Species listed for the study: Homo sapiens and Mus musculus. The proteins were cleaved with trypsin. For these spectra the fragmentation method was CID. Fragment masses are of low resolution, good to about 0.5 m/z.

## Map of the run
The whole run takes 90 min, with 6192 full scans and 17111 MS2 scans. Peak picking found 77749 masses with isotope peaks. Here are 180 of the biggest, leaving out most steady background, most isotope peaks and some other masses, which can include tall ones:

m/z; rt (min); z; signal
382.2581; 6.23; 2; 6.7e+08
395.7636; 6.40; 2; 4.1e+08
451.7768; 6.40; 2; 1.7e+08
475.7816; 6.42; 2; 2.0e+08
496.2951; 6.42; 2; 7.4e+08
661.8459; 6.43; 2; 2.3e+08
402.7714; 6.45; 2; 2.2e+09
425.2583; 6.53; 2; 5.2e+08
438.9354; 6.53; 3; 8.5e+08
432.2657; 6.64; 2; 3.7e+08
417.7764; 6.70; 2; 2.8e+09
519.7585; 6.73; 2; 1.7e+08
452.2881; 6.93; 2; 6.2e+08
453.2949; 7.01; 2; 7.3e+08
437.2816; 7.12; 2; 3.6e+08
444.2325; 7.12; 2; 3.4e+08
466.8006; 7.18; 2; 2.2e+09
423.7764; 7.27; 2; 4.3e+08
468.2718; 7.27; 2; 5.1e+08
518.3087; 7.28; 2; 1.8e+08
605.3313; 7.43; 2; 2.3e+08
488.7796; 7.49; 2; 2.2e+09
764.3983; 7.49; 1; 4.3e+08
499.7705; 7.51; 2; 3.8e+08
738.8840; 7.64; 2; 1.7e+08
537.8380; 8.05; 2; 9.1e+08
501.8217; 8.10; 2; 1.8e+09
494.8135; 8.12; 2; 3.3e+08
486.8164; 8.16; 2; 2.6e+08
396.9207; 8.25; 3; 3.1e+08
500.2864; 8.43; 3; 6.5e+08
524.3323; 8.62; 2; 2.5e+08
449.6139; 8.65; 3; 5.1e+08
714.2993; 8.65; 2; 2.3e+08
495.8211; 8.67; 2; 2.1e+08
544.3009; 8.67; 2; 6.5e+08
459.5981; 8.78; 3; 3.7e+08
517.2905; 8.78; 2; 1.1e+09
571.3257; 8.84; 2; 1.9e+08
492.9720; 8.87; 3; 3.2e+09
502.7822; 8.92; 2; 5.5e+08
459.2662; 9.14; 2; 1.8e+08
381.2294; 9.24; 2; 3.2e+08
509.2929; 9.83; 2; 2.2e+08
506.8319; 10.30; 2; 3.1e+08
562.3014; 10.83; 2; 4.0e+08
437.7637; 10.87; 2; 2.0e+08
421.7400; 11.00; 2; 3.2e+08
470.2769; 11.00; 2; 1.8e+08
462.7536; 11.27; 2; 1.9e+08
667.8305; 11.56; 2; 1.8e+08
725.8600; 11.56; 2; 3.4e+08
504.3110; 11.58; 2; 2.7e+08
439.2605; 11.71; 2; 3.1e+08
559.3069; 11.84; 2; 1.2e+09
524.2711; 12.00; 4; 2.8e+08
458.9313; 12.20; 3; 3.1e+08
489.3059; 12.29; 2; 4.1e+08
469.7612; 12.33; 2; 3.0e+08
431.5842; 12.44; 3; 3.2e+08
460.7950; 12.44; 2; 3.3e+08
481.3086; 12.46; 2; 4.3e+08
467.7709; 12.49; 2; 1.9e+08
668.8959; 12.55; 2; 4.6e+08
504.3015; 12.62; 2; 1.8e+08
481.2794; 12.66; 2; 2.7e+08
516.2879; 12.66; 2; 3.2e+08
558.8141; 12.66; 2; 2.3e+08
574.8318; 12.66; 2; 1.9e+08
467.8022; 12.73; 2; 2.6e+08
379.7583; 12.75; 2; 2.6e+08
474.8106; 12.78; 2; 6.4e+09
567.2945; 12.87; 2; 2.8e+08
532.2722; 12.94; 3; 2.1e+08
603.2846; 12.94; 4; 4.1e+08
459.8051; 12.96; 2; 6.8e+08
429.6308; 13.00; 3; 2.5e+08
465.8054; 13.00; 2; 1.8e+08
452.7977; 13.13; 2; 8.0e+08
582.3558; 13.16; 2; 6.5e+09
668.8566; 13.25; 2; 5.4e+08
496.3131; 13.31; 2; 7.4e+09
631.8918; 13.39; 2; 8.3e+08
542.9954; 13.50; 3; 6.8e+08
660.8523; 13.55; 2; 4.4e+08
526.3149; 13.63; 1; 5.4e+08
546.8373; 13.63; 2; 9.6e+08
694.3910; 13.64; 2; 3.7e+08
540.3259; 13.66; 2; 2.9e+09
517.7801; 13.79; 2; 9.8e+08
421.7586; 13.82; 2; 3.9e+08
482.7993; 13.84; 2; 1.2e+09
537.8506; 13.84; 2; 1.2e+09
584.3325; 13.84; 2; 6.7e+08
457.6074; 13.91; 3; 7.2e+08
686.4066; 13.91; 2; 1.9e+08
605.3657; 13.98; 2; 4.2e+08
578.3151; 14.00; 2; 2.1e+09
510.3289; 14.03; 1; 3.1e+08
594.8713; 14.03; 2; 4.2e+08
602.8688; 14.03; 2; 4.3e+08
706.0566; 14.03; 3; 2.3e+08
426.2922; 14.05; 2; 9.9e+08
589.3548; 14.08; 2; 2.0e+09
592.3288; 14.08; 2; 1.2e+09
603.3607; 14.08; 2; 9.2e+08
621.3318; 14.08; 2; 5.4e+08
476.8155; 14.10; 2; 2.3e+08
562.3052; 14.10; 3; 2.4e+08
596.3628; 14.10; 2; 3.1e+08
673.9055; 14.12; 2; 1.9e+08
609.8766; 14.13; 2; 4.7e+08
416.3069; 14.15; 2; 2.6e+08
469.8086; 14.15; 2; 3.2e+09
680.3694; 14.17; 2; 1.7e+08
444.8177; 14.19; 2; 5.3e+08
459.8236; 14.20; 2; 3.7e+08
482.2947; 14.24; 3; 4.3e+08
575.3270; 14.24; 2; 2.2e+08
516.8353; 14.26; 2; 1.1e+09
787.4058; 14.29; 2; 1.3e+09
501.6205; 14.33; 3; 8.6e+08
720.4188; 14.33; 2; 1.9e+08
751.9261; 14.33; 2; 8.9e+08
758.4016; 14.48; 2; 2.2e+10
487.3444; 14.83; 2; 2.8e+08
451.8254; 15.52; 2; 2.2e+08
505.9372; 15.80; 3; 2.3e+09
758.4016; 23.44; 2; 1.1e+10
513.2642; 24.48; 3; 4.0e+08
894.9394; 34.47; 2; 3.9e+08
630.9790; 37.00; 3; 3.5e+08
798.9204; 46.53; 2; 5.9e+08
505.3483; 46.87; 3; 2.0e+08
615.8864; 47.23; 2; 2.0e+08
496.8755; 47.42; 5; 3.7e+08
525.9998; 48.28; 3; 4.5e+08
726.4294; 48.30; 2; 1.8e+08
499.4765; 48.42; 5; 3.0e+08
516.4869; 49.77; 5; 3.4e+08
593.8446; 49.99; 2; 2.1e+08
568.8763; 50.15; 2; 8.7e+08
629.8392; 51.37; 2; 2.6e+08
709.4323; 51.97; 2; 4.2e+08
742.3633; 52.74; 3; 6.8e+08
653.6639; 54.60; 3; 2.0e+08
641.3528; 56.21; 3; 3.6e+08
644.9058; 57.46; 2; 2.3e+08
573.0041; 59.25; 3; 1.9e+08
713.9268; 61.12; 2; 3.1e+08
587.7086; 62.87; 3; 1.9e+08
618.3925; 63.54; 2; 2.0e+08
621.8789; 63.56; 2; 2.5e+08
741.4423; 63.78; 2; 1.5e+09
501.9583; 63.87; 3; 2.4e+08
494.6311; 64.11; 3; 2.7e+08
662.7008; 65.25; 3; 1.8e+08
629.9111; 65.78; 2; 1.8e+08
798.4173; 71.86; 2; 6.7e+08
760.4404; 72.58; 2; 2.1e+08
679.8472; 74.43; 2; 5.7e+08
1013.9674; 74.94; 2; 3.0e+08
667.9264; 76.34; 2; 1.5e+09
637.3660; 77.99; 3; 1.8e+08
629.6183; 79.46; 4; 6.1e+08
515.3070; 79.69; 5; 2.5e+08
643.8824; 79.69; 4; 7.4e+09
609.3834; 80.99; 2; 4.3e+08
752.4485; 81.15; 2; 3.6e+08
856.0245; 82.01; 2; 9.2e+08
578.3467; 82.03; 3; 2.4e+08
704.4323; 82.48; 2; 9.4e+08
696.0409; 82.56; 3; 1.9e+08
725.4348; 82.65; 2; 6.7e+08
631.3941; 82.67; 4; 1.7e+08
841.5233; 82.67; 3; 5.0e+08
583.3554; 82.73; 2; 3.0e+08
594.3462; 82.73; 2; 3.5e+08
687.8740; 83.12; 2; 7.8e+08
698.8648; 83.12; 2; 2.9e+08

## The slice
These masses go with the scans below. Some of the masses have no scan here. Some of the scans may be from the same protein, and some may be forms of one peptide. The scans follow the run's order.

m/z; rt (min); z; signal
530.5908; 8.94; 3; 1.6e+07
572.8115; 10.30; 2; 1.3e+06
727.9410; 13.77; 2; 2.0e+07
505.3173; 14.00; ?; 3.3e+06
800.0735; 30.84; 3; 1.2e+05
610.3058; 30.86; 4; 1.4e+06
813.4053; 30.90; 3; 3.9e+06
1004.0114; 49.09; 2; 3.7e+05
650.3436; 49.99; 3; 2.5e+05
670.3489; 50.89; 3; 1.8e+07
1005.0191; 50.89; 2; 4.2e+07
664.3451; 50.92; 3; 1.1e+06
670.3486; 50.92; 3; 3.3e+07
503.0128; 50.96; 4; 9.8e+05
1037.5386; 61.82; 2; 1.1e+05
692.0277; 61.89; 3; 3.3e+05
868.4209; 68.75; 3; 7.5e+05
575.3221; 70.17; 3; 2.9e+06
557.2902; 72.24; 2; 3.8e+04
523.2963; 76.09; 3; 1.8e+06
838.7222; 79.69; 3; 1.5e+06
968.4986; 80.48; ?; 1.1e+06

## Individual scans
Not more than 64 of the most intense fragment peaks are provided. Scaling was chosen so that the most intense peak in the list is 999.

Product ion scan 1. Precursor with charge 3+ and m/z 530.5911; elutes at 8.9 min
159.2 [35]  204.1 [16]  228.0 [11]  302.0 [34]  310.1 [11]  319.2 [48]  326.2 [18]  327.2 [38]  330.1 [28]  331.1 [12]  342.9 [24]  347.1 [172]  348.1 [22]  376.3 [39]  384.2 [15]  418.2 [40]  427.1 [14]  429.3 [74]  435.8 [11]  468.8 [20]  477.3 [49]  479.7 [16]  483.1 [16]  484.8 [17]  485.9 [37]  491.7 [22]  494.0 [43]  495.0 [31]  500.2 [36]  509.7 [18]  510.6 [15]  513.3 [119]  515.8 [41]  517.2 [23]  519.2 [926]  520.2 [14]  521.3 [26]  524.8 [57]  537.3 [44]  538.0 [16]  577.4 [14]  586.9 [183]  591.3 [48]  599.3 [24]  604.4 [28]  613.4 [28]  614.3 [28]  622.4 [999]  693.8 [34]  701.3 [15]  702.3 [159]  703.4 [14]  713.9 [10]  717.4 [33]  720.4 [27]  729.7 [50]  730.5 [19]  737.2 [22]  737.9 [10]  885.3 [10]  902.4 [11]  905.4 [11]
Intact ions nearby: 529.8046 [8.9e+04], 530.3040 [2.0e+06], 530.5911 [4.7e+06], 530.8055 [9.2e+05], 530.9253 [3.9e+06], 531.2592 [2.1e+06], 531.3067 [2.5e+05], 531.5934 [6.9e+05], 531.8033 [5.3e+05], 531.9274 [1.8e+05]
Peak assignments: {"376.3": "y1", "477.3": "y2", "720.4": "y4", "429.3": "y5++", "494.0": "y6++", "537.3": "y7++", "586.9": "y8++", "622.4": "y9++", "702.3": "y10++", "347.1": "b2", "418.2": "b3", "517.2": "b4", "604.4": "b5", "319.2": "a2"}
Proposed peptide: WC[+57.0215]AVSEHENTK[+229.1629] 99%
From: Serotransferrin (Tf, Q921I1)

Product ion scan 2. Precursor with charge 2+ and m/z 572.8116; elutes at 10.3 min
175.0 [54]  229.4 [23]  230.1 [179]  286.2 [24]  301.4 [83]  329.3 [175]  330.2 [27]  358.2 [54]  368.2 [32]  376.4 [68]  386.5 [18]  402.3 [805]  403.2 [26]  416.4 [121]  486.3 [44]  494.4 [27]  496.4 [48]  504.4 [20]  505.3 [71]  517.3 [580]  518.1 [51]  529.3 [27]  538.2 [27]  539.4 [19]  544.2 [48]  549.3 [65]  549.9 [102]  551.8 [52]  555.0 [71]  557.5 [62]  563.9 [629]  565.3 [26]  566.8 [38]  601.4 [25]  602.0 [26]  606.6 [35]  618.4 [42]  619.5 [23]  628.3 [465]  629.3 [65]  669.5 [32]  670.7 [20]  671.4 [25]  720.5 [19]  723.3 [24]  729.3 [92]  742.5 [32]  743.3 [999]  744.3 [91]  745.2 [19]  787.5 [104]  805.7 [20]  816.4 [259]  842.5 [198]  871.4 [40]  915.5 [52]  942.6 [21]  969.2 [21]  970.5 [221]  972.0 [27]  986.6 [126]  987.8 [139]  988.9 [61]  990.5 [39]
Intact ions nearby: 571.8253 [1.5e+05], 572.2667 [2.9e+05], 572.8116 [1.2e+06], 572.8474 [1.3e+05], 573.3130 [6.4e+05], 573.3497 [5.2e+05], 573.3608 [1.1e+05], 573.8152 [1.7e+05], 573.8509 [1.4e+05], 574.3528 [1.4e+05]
Peak assignments: {"402.3": "y3", "517.3": "y4", "729.3": "y6", "816.4": "y7", "329.3": "b1", "416.4": "b2", "628.3": "b4", "743.3": "b5", "842.5": "b6", "970.5": "b7", "286.2": "y2-NH3", "942.6": "a7", "563.9": "precursor-H2O++", "403.2": "y3 iso1", "629.3": "b4 iso1", "744.3": "b5 iso1"}
Proposed peptide: [+229.1629]-VSPDDVQR 95%
From: Interferon-induced, double-stranded RNA-activated protein kinase (Eif2ak2, Q03963)

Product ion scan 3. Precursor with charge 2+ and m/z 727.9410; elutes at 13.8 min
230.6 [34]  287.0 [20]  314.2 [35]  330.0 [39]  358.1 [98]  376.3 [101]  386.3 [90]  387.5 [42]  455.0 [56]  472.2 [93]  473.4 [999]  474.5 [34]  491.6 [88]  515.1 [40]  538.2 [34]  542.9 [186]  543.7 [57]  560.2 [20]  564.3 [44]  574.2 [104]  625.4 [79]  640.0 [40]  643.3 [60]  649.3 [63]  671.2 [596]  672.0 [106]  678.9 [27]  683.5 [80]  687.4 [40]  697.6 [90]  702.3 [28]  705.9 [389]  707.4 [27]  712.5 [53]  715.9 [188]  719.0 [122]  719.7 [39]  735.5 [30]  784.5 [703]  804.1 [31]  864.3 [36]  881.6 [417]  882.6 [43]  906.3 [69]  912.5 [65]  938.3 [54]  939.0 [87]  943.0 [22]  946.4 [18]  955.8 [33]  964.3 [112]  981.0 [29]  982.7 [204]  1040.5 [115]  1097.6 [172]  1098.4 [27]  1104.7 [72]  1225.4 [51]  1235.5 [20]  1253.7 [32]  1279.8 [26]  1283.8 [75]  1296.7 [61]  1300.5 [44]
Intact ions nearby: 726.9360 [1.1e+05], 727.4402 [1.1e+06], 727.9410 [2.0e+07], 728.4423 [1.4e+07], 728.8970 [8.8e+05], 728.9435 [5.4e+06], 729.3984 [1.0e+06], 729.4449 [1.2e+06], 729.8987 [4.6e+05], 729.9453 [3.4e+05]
Peak assignments: {"376.3": "y1", "473.4": "y2", "574.2": "y3", "687.4": "y4", "784.5": "y5", "912.5": "y6", "1040.5": "y8", "1097.6": "y9", "358.1": "b1", "472.2": "b3", "671.2": "b5", "881.6": "b7", "982.7": "b8", "864.3": "b7-NH3", "964.3": "b8-H2O", "643.3": "a5", "719.0": "precursor-H2O++", "474.5": "y2 iso1", "672.0": "b5 iso1", "882.6": "b7 iso1"}
Proposed peptide: [+229.1629]-QGGAQPLTPK[+229.1629] 99%
From: E3 ubiquitin-protein ligase TRIM56 (Trim56, Q80VI1)

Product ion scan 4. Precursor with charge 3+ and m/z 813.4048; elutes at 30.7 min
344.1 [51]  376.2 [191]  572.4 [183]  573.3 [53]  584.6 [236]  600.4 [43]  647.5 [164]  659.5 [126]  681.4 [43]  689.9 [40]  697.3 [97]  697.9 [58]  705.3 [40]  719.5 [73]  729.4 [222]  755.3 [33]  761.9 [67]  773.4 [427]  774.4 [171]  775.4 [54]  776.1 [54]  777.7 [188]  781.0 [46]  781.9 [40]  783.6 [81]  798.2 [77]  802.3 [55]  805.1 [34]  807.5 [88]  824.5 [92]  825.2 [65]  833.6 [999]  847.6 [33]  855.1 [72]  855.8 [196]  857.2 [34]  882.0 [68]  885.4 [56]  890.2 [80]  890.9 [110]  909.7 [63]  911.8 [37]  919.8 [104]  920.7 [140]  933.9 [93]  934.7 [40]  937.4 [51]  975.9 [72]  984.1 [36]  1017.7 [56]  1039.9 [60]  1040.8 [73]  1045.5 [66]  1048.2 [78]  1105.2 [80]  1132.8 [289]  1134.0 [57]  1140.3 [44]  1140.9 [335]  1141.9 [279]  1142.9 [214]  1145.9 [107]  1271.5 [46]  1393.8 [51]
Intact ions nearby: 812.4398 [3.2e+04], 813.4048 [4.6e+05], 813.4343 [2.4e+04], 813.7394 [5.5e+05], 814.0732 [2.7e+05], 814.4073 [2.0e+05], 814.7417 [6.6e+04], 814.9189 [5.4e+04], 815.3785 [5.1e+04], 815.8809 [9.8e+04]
Peak assignments: {"376.2": "y1", "572.4": "y3", "659.5": "y4", "773.4": "y5", "1145.9": "y9", "1393.8": "y11", "697.3": "y11++", "777.7": "y12++", "855.8": "y14++", "919.8": "y15++", "984.1": "y16++", "1048.2": "y17++", "344.1": "b1", "600.4": "b3", "729.4": "b4", "885.4": "b6", "1045.5": "b7", "647.5": "b9++", "719.5": "b11++", "776.1": "b12++", "833.6": "b13++", "890.2": "b14++", "933.9": "b15++", "824.5": "b13-H2O++", "807.5": "precursor-H2O+++", "774.4": "y5 iso1"}
Proposed peptide: [+229.1629]-NQQEGVC[+57.0215]PEGSIDNSPVK[+229.1629] and a sodium ion in place of a proton (+21.982 Da), position not fixed by the fragments 90%
From: Serotransferrin (Tf, Q921I1)

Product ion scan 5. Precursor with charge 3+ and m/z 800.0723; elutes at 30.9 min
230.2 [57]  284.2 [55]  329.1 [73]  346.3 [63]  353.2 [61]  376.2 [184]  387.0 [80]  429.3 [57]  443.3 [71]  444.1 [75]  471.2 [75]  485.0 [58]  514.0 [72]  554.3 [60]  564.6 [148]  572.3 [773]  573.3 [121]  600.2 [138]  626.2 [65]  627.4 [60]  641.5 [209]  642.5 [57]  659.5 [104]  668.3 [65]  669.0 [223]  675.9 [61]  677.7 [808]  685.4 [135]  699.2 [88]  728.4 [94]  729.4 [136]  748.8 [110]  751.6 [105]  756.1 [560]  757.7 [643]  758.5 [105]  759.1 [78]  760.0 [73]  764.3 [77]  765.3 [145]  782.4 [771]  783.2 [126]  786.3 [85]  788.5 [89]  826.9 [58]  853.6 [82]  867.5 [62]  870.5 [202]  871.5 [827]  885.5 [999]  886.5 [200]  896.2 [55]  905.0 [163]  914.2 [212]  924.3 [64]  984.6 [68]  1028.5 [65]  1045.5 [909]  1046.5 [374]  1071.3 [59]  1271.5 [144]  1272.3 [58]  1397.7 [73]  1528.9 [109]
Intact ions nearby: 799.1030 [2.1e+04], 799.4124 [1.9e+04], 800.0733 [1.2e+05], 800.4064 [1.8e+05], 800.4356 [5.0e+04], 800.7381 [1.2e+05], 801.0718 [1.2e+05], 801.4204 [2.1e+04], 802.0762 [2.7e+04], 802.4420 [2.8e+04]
Peak assignments: no ion series assigned
Proposed peptide: none found

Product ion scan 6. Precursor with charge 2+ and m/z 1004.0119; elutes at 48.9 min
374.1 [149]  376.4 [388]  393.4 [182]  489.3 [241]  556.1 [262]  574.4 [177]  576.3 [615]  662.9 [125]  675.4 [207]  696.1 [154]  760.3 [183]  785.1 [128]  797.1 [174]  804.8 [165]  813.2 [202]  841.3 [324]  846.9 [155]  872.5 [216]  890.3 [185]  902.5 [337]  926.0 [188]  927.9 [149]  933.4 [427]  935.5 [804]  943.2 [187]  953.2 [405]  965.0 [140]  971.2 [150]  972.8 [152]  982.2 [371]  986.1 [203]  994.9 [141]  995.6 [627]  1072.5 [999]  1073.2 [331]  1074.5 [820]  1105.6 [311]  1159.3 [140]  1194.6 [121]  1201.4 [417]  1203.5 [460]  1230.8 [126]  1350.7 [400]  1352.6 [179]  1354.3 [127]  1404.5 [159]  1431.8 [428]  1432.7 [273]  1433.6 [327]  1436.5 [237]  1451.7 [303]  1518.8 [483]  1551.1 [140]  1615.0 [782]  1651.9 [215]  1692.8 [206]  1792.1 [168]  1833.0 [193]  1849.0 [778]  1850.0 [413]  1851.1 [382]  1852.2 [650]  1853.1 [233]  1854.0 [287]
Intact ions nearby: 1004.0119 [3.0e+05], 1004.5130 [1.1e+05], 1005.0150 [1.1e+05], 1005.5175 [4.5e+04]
Peak assignments: {"376.4": "y1", "489.3": "y2", "576.3": "y3", "675.4": "y4", "933.4": "y6", "1105.6": "y8", "1350.7": "y11", "1451.7": "y12", "1615.0": "y13", "393.4": "b1", "556.1": "b2", "902.5": "b6", "1074.5": "b8", "1431.8": "b11", "1518.8": "b12", "994.9": "precursor-H2O++", "1432.7": "b11 iso1"}
Proposed peptide: [+229.1629]-YYTSASGDE[-18.0106]M[+15.9949]VSLK[+229.1629] 60%; [+229.1629]-YYTSASGDEM[+15.9949]VS[-18.0106]LK[+229.1629] 15%; something else 25%
The doubt is over which residue is modified.
From: Heat shock protein HSP 90-alpha (Hsp90aa1, P07901), if the peptide is right

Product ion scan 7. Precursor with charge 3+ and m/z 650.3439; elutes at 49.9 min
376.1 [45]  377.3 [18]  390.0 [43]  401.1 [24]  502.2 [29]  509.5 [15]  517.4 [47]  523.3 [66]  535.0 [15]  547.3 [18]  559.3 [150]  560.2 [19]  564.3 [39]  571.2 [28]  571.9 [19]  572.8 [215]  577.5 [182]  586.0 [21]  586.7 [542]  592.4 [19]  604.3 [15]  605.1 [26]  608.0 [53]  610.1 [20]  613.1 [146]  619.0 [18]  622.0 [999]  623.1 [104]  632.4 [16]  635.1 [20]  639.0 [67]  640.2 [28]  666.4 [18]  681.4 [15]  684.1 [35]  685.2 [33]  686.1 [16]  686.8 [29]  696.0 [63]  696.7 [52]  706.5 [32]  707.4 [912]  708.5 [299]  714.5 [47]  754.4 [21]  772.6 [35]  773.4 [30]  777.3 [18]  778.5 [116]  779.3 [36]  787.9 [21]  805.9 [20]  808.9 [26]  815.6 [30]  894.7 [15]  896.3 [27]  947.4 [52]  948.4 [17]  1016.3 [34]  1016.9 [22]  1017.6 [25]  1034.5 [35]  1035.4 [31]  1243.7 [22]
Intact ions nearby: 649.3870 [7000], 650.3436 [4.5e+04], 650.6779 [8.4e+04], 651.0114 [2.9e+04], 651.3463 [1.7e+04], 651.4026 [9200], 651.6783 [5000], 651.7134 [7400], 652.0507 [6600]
Peak assignments: {"376.1": "y1", "523.3": "y2", "707.4": "y4", "778.5": "y5", "696.0": "y11++", "559.3": "b3", "947.4": "b7", "1034.5": "b8", "586.7": "b9++", "622.0": "b10++", "577.5": "b9-H2O++", "613.1": "b10-H2O++ or b10-NH3++", "560.2": "b3 iso1", "708.5": "y4 iso1", "948.4": "b7 iso1"}
Proposed peptide: [+229.1629]-DVN[+0.9840]GSPFSHAPSFK[+229.1629] 95%
From: F-box only protein 30 (Fbxo30, Q8BJL1)

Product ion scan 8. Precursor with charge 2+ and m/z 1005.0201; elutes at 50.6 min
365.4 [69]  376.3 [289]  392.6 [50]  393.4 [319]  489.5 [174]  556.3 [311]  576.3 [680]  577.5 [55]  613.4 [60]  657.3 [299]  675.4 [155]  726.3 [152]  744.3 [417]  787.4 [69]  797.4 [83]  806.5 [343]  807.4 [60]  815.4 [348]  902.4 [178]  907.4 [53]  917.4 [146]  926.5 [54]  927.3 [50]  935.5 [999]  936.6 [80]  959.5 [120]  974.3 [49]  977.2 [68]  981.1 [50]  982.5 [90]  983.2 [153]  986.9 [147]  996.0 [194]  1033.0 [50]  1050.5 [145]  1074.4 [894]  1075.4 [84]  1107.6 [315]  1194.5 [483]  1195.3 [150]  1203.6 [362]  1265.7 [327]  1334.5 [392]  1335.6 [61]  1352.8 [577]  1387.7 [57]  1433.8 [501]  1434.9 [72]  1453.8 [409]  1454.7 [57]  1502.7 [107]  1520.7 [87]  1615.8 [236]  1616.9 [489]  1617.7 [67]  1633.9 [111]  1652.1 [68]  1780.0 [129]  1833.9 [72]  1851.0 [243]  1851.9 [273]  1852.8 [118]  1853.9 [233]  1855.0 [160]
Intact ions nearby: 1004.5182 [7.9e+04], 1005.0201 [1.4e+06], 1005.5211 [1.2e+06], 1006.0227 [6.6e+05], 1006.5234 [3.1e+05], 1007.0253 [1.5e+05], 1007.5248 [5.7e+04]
Peak assignments: {"376.3": "y1", "489.5": "y2", "576.3": "y3", "675.4": "y4", "806.5": "y5", "935.5": "y6", "1050.5": "y7", "1107.6": "y8", "1194.5": "y9", "1265.7": "y10", "1352.8": "y11", "1453.8": "y12", "1616.9": "y13", "393.4": "b1", "556.3": "b2", "657.3": "b3", "744.3": "b4", "815.4": "b5", "902.4": "b6", "959.5": "b7", "1074.4": "b8", "1203.6": "b9", "1334.5": "b10", "1433.8": "b11", "1520.7": "b12", "1633.9": "b13", "917.4": "y6-H2O", "726.3": "b4-H2O", "797.4": "b5-H2O", "1502.7": "b12-H2O", "1615.8": "b13-H2O", "365.4": "a1", "787.4": "a5", "996.0": "precursor-H2O++", "577.5": "y3 iso1", "807.4": "y5 iso1", "936.6": "y6 iso1", "1075.4": "b8 iso1", "1335.6": "b10 iso1", "1434.9": "b11 iso1", "1454.7": "y12 iso1"}
Proposed peptide: [+229.1629]-YYTSASGDEMVSLK[+229.1629] 99%
From: Heat shock protein HSP 90-alpha (Hsp90aa1, P07901)

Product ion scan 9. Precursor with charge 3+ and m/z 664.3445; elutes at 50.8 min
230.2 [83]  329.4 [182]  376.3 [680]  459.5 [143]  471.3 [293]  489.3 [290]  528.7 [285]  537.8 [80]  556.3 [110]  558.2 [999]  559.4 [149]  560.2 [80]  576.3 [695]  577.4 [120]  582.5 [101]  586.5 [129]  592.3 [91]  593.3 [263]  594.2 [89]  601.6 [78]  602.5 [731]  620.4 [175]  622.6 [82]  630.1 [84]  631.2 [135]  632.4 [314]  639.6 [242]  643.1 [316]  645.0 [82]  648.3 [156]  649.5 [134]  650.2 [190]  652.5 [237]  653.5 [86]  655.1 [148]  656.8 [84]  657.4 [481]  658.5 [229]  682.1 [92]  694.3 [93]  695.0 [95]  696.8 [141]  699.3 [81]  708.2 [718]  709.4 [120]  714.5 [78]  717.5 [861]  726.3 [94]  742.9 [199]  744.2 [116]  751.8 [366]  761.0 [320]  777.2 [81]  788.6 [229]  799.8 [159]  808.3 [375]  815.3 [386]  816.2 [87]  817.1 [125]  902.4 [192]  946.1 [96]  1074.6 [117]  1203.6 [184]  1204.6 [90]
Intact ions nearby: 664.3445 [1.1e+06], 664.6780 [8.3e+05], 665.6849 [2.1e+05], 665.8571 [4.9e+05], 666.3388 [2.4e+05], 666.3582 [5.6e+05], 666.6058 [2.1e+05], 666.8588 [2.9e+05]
Compared with scan 8, this peptide measures about 18.01 Da lighter. Recurring here: that scan's b2, b4, b5, b6, b8, b9, y1 and y2. Shifted by that mass: scan 8's y3 to 558.2, y4 to 657.4, y5 to 788.6.
Peak assignments: {"376.3": "y1", "489.3": "y2", "558.2": "y3", "657.4": "y4", "788.6": "y5", "459.5": "y6++", "556.3": "b2", "744.2": "b4", "815.3": "b5", "902.4": "b6", "1074.6": "b8", "537.8": "b8++", "1203.6": "b9", "602.5": "b9++", "717.5": "b11++", "751.8": "b12++", "808.3": "b13++", "593.3": "b9-H2O++", "708.2": "b11-H2O++", "742.9": "b12-H2O++", "329.4": "y4++ or b3++", "471.3": "y2-H2O or b7-H2O++", "559.4": "y3 iso1", "816.2": "b5 iso1", "1204.6": "b9 iso1"}
Proposed peptide: [+229.1629]-YYTSASGDEMVS[-18.0106]LK[+229.1629] 70%; something else 30%
From: Heat shock protein HSP 90-alpha (Hsp90aa1, P07901), if the peptide is right

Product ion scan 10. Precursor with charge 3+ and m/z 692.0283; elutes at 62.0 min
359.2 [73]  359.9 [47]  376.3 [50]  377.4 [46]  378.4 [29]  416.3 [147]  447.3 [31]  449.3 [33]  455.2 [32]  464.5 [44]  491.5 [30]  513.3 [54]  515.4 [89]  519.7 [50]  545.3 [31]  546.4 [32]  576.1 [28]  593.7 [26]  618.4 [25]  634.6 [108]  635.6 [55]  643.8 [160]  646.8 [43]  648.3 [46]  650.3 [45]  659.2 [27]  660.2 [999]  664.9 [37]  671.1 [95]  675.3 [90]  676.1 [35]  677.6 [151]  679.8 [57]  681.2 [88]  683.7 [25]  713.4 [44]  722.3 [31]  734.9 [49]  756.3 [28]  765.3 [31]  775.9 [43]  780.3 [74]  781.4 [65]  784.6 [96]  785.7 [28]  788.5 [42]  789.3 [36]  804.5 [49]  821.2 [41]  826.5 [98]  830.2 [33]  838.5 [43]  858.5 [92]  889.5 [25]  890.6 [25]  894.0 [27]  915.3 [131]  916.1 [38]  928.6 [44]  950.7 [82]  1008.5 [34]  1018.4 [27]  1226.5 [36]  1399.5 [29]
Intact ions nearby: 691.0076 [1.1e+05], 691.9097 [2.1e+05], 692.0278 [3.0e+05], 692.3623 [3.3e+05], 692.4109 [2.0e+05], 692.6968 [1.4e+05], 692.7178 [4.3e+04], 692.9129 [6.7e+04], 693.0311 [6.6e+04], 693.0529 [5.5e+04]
Peak assignments: {"359.2": "y3", "515.4": "y5", "675.3": "y6", "788.5": "y7", "889.5": "y8", "681.2": "y12++", "545.3": "b3", "713.4": "b5", "826.5": "b6", "643.8": "b10++", "780.3": "b12++", "858.5": "b14++", "915.3": "b15++", "950.7": "b16++", "416.3": "y4 or b2", "676.1": "y6 iso1"}
Proposed peptide: [+229.1629]-GEEPAITEETLC[+57.0215]VGLAR 99%
From: Diphthine methyl ester synthase (Dph5, Q9CWQ0)

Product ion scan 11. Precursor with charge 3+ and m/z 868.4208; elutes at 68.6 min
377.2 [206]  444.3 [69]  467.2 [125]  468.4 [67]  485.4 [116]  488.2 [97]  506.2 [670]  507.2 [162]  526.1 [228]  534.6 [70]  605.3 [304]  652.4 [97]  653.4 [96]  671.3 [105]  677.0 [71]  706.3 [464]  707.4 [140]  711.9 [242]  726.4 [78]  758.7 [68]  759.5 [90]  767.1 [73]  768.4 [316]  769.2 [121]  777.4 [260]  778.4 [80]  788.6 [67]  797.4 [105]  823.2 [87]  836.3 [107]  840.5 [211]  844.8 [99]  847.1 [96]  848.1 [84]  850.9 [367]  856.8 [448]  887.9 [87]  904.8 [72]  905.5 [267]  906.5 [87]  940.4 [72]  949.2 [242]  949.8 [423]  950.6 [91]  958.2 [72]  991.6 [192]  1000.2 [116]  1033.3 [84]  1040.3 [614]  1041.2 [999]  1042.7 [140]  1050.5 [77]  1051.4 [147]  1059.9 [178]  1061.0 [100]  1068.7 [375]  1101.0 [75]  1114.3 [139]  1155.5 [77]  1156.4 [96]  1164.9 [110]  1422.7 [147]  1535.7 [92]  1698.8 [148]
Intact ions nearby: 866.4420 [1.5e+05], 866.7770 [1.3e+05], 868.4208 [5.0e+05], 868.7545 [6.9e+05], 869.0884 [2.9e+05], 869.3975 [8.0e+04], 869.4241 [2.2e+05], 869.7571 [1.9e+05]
Peak assignments: {"377.2": "y3", "506.2": "y4", "605.3": "y5", "706.3": "y6", "777.4": "y7", "905.5": "y8", "1068.7": "y9", "844.8": "y15++", "1059.9": "y19++", "485.4": "b5", "671.3": "b7", "1422.7": "b14", "711.9": "b14++", "1535.7": "b15", "1698.8": "b16", "949.8": "b18++", "1000.2": "b19++", "1114.3": "b21++", "1164.9": "b22++", "1050.5": "y9-H2O", "467.2": "b5-H2O", "904.8": "b17-H2O++", "940.4": "b18-H2O++", "1040.3": "b20-H2O++", "1155.5": "b22-H2O++", "759.5": "b15-H2O++ or y7-H2O", "768.4": "b15++ or b8-H2O", "507.2": "y4 iso1", "707.4": "y6 iso1", "778.4": "y7 iso1", "906.5": "y8 iso1"}
Proposed peptide: TNGLVSVDEESYGALYQATVETTR 90%
From: F-box only protein 30 (Fbxo30, Q8BJL1)

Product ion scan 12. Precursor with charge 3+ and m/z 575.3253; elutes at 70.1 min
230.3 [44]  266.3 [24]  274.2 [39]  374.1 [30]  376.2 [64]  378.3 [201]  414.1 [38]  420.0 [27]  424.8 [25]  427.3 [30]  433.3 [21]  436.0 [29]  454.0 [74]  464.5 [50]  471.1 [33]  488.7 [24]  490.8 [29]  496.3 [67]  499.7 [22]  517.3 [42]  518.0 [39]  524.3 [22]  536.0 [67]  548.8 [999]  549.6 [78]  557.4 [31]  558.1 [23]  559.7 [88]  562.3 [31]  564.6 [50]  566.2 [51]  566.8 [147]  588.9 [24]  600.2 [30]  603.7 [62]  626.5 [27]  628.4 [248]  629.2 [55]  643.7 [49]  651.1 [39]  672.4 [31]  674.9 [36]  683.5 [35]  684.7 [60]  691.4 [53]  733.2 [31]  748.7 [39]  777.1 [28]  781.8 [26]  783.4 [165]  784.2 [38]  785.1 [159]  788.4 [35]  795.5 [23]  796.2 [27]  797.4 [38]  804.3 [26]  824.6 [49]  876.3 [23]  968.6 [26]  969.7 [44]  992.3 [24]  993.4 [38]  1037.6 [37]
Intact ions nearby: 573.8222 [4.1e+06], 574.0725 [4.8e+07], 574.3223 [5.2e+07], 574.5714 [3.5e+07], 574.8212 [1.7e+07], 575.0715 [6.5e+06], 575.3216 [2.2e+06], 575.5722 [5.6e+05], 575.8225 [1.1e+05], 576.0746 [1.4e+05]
Peak assignments: {"376.2": "y1", "548.8": "y7++", "691.4": "y10++", "628.4": "b4", "629.2": "b4 iso1"}
Proposed peptide: [+229.1629]-LAVDILDNENK[+229.1629] and a sodium ion in place of a proton (+21.982 Da), position not fixed by the fragments 90%
From: Interferon-induced, double-stranded RNA-activated protein kinase (Eif2ak2, Q03963)

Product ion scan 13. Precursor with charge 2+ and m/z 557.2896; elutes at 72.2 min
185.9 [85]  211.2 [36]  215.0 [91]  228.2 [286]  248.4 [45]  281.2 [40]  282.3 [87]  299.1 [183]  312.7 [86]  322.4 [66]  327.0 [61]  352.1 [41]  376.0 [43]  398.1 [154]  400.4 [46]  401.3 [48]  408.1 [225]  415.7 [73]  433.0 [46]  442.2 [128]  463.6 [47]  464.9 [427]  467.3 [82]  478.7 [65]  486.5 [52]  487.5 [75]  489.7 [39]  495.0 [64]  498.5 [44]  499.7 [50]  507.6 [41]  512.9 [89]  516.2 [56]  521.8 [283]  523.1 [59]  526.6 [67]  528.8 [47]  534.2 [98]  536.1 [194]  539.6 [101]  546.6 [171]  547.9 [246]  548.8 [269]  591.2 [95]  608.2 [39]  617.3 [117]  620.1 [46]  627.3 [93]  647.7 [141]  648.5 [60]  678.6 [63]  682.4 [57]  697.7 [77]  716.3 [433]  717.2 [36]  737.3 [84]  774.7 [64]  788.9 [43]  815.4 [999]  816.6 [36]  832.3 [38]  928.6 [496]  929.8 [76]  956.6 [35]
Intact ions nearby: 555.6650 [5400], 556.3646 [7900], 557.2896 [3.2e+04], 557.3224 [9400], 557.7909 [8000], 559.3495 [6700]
Peak assignments: no ion series assigned
Proposed peptide: unknown

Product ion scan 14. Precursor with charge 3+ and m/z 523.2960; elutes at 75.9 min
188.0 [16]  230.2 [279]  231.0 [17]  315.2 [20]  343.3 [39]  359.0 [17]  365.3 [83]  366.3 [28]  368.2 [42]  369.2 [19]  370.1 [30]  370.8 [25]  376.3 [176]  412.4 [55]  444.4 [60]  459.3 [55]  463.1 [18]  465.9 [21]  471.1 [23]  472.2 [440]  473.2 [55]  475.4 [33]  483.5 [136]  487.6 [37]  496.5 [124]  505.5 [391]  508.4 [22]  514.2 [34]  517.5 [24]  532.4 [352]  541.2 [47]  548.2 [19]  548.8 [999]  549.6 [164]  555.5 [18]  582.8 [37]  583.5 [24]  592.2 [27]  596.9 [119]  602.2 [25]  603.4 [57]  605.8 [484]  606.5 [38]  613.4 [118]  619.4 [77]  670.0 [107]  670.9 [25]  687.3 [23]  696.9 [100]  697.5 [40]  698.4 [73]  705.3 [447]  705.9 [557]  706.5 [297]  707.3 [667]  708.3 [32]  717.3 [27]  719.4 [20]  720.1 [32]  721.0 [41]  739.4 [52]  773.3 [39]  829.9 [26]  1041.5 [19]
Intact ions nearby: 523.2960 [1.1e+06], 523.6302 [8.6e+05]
Peak assignments: {"376.3": "y1", "505.5": "y2", "739.4": "y4", "475.4": "y6++", "548.8": "y7++", "613.4": "y8++", "343.3": "b1", "472.2": "b2", "619.4": "b3", "532.4": "b7++", "596.9": "b8++", "698.4": "b4-H2O", "315.2": "a1", "444.4": "a2", "473.2": "b2 iso1"}
Proposed peptide: [+229.1629]-IEFPLPDEK[+229.1629] plus a sodium ion in place of a proton (+21.982 Da), site not determined 90%
From: 26S proteasome regulatory subunit 4 (Psmc1, P62192)

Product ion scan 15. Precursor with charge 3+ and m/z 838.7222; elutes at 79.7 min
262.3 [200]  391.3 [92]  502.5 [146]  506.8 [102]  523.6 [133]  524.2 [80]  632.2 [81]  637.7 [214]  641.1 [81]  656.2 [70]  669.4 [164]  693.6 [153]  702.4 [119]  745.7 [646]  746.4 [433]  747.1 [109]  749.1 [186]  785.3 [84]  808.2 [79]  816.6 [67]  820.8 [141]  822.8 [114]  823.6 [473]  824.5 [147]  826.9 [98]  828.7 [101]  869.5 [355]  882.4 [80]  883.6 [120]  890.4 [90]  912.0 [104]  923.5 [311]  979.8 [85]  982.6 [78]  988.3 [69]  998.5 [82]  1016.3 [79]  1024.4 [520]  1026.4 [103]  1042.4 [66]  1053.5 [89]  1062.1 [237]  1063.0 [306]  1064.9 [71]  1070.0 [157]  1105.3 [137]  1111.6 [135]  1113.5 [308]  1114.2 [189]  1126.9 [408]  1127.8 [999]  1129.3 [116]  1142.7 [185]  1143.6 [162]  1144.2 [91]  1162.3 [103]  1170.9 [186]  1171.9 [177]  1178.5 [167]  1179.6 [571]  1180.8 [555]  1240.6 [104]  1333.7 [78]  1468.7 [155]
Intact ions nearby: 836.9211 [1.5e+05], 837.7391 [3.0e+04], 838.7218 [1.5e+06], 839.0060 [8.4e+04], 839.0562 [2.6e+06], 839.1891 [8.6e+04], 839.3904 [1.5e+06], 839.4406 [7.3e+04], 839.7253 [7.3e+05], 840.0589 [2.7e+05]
Peak assignments: {"262.3": "y2", "391.3": "y3", "1024.4": "y9", "637.7": "y11++", "702.4": "y12++", "823.6": "y14++", "923.5": "y16++", "988.3": "y17++", "669.4": "b3", "869.5": "b5", "982.6": "b6", "1111.6": "b7", "1240.6": "b8", "745.7": "b10++", "883.6": "b12++", "912.0": "b13++", "1063.0": "b16++", "1126.9": "b17++", "1170.9": "b18++"}
Proposed peptide: [+229.1629]-FYEAELEELDFQGATEESR with a sodium ion in place of a proton (+21.982 Da); the site is not settled 90%
From: Serpin B6 (Serpinb6, Q60854)

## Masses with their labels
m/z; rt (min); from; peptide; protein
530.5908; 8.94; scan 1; WC[+57.0215]AVSEHENTK[+229.1629]; Tf
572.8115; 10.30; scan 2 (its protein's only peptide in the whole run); [+229.1629]-VSPDDVQR; Eif2ak2 (rests on one peptide)
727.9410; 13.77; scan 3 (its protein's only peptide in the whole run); [+229.1629]-QGGAQPLTPK[+229.1629]; Trim56 (rests on one peptide)
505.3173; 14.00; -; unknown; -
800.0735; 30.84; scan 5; unknown; -
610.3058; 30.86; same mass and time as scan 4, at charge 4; [+229.1629]-NQQEGVC[+57.0215]PEGSIDNSPVK[+229.1629], carrying a sodium ion in place of a proton (+21.982 Da) at an undetermined site; Tf
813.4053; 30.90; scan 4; [+229.1629]-NQQEGVC[+57.0215]PEGSIDNSPVK[+229.1629], carrying a sodium ion in place of a proton (+21.982 Da) at an undetermined site; Tf
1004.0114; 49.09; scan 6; [+229.1629]-YYTSASGDE[-18.0106]M[+15.9949]VSLK[+229.1629] (uncertain); Hsp90aa1, if the peptide is right
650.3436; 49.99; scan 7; [+229.1629]-DVN[+0.9840]GSPFSHAPSFK[+229.1629]; Fbxo30
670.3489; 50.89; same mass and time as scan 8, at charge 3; [+229.1629]-YYTSASGDEMVSLK[+229.1629]; Hsp90aa1
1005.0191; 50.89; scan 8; [+229.1629]-YYTSASGDEMVSLK[+229.1629]; Hsp90aa1
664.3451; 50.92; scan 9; [+229.1629]-YYTSASGDEMVS[-18.0106]LK[+229.1629] (uncertain); Hsp90aa1, if the peptide is right
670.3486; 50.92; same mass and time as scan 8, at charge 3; [+229.1629]-YYTSASGDEMVSLK[+229.1629]; Hsp90aa1
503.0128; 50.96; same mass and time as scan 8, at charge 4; [+229.1629]-YYTSASGDEMVSLK[+229.1629]; Hsp90aa1
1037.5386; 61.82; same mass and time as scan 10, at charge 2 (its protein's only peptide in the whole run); [+229.1629]-GEEPAITEETLC[+57.0215]VGLAR; Dph5 (rests on one peptide)
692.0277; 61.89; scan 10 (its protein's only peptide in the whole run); [+229.1629]-GEEPAITEETLC[+57.0215]VGLAR; Dph5 (rests on one peptide)
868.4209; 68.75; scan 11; TNGLVSVDEESYGALYQATVETTR; Fbxo30
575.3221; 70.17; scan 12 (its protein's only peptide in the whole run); [+229.1629]-LAVDILDNENK[+229.1629] with a sodium ion in place of a proton (+21.982 Da); the site is not settled; Eif2ak2 (rests on one peptide)
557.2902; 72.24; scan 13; unknown; -
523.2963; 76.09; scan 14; [+229.1629]-IEFPLPDEK[+229.1629] + a sodium ion in place of a proton (+21.982 Da) (site open); Psmc1
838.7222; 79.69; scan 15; [+229.1629]-FYEAELEELDFQGATEESR plus a sodium ion in place of a proton (+21.982 Da), site not determined; Serpinb6
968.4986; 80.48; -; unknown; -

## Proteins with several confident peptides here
- Scans 1 and 4: 2 peptides of Serotransferrin (Tf, Q921I1). These scans cover residues 27-37 and 344-361 of its 697 residues.
- Scans 2 and 12: 2 peptides of Interferon-induced, double-stranded RNA-activated protein kinase (Eif2ak2, Q03963). These scans cover residues 69-79 and 222-229 of its 515 residues.
- Scans 7 and 11: 2 peptides of F-box only protein 30 (Fbxo30, Q8BJL1). These scans cover residues 169-192 and 379-392 of its 746 residues.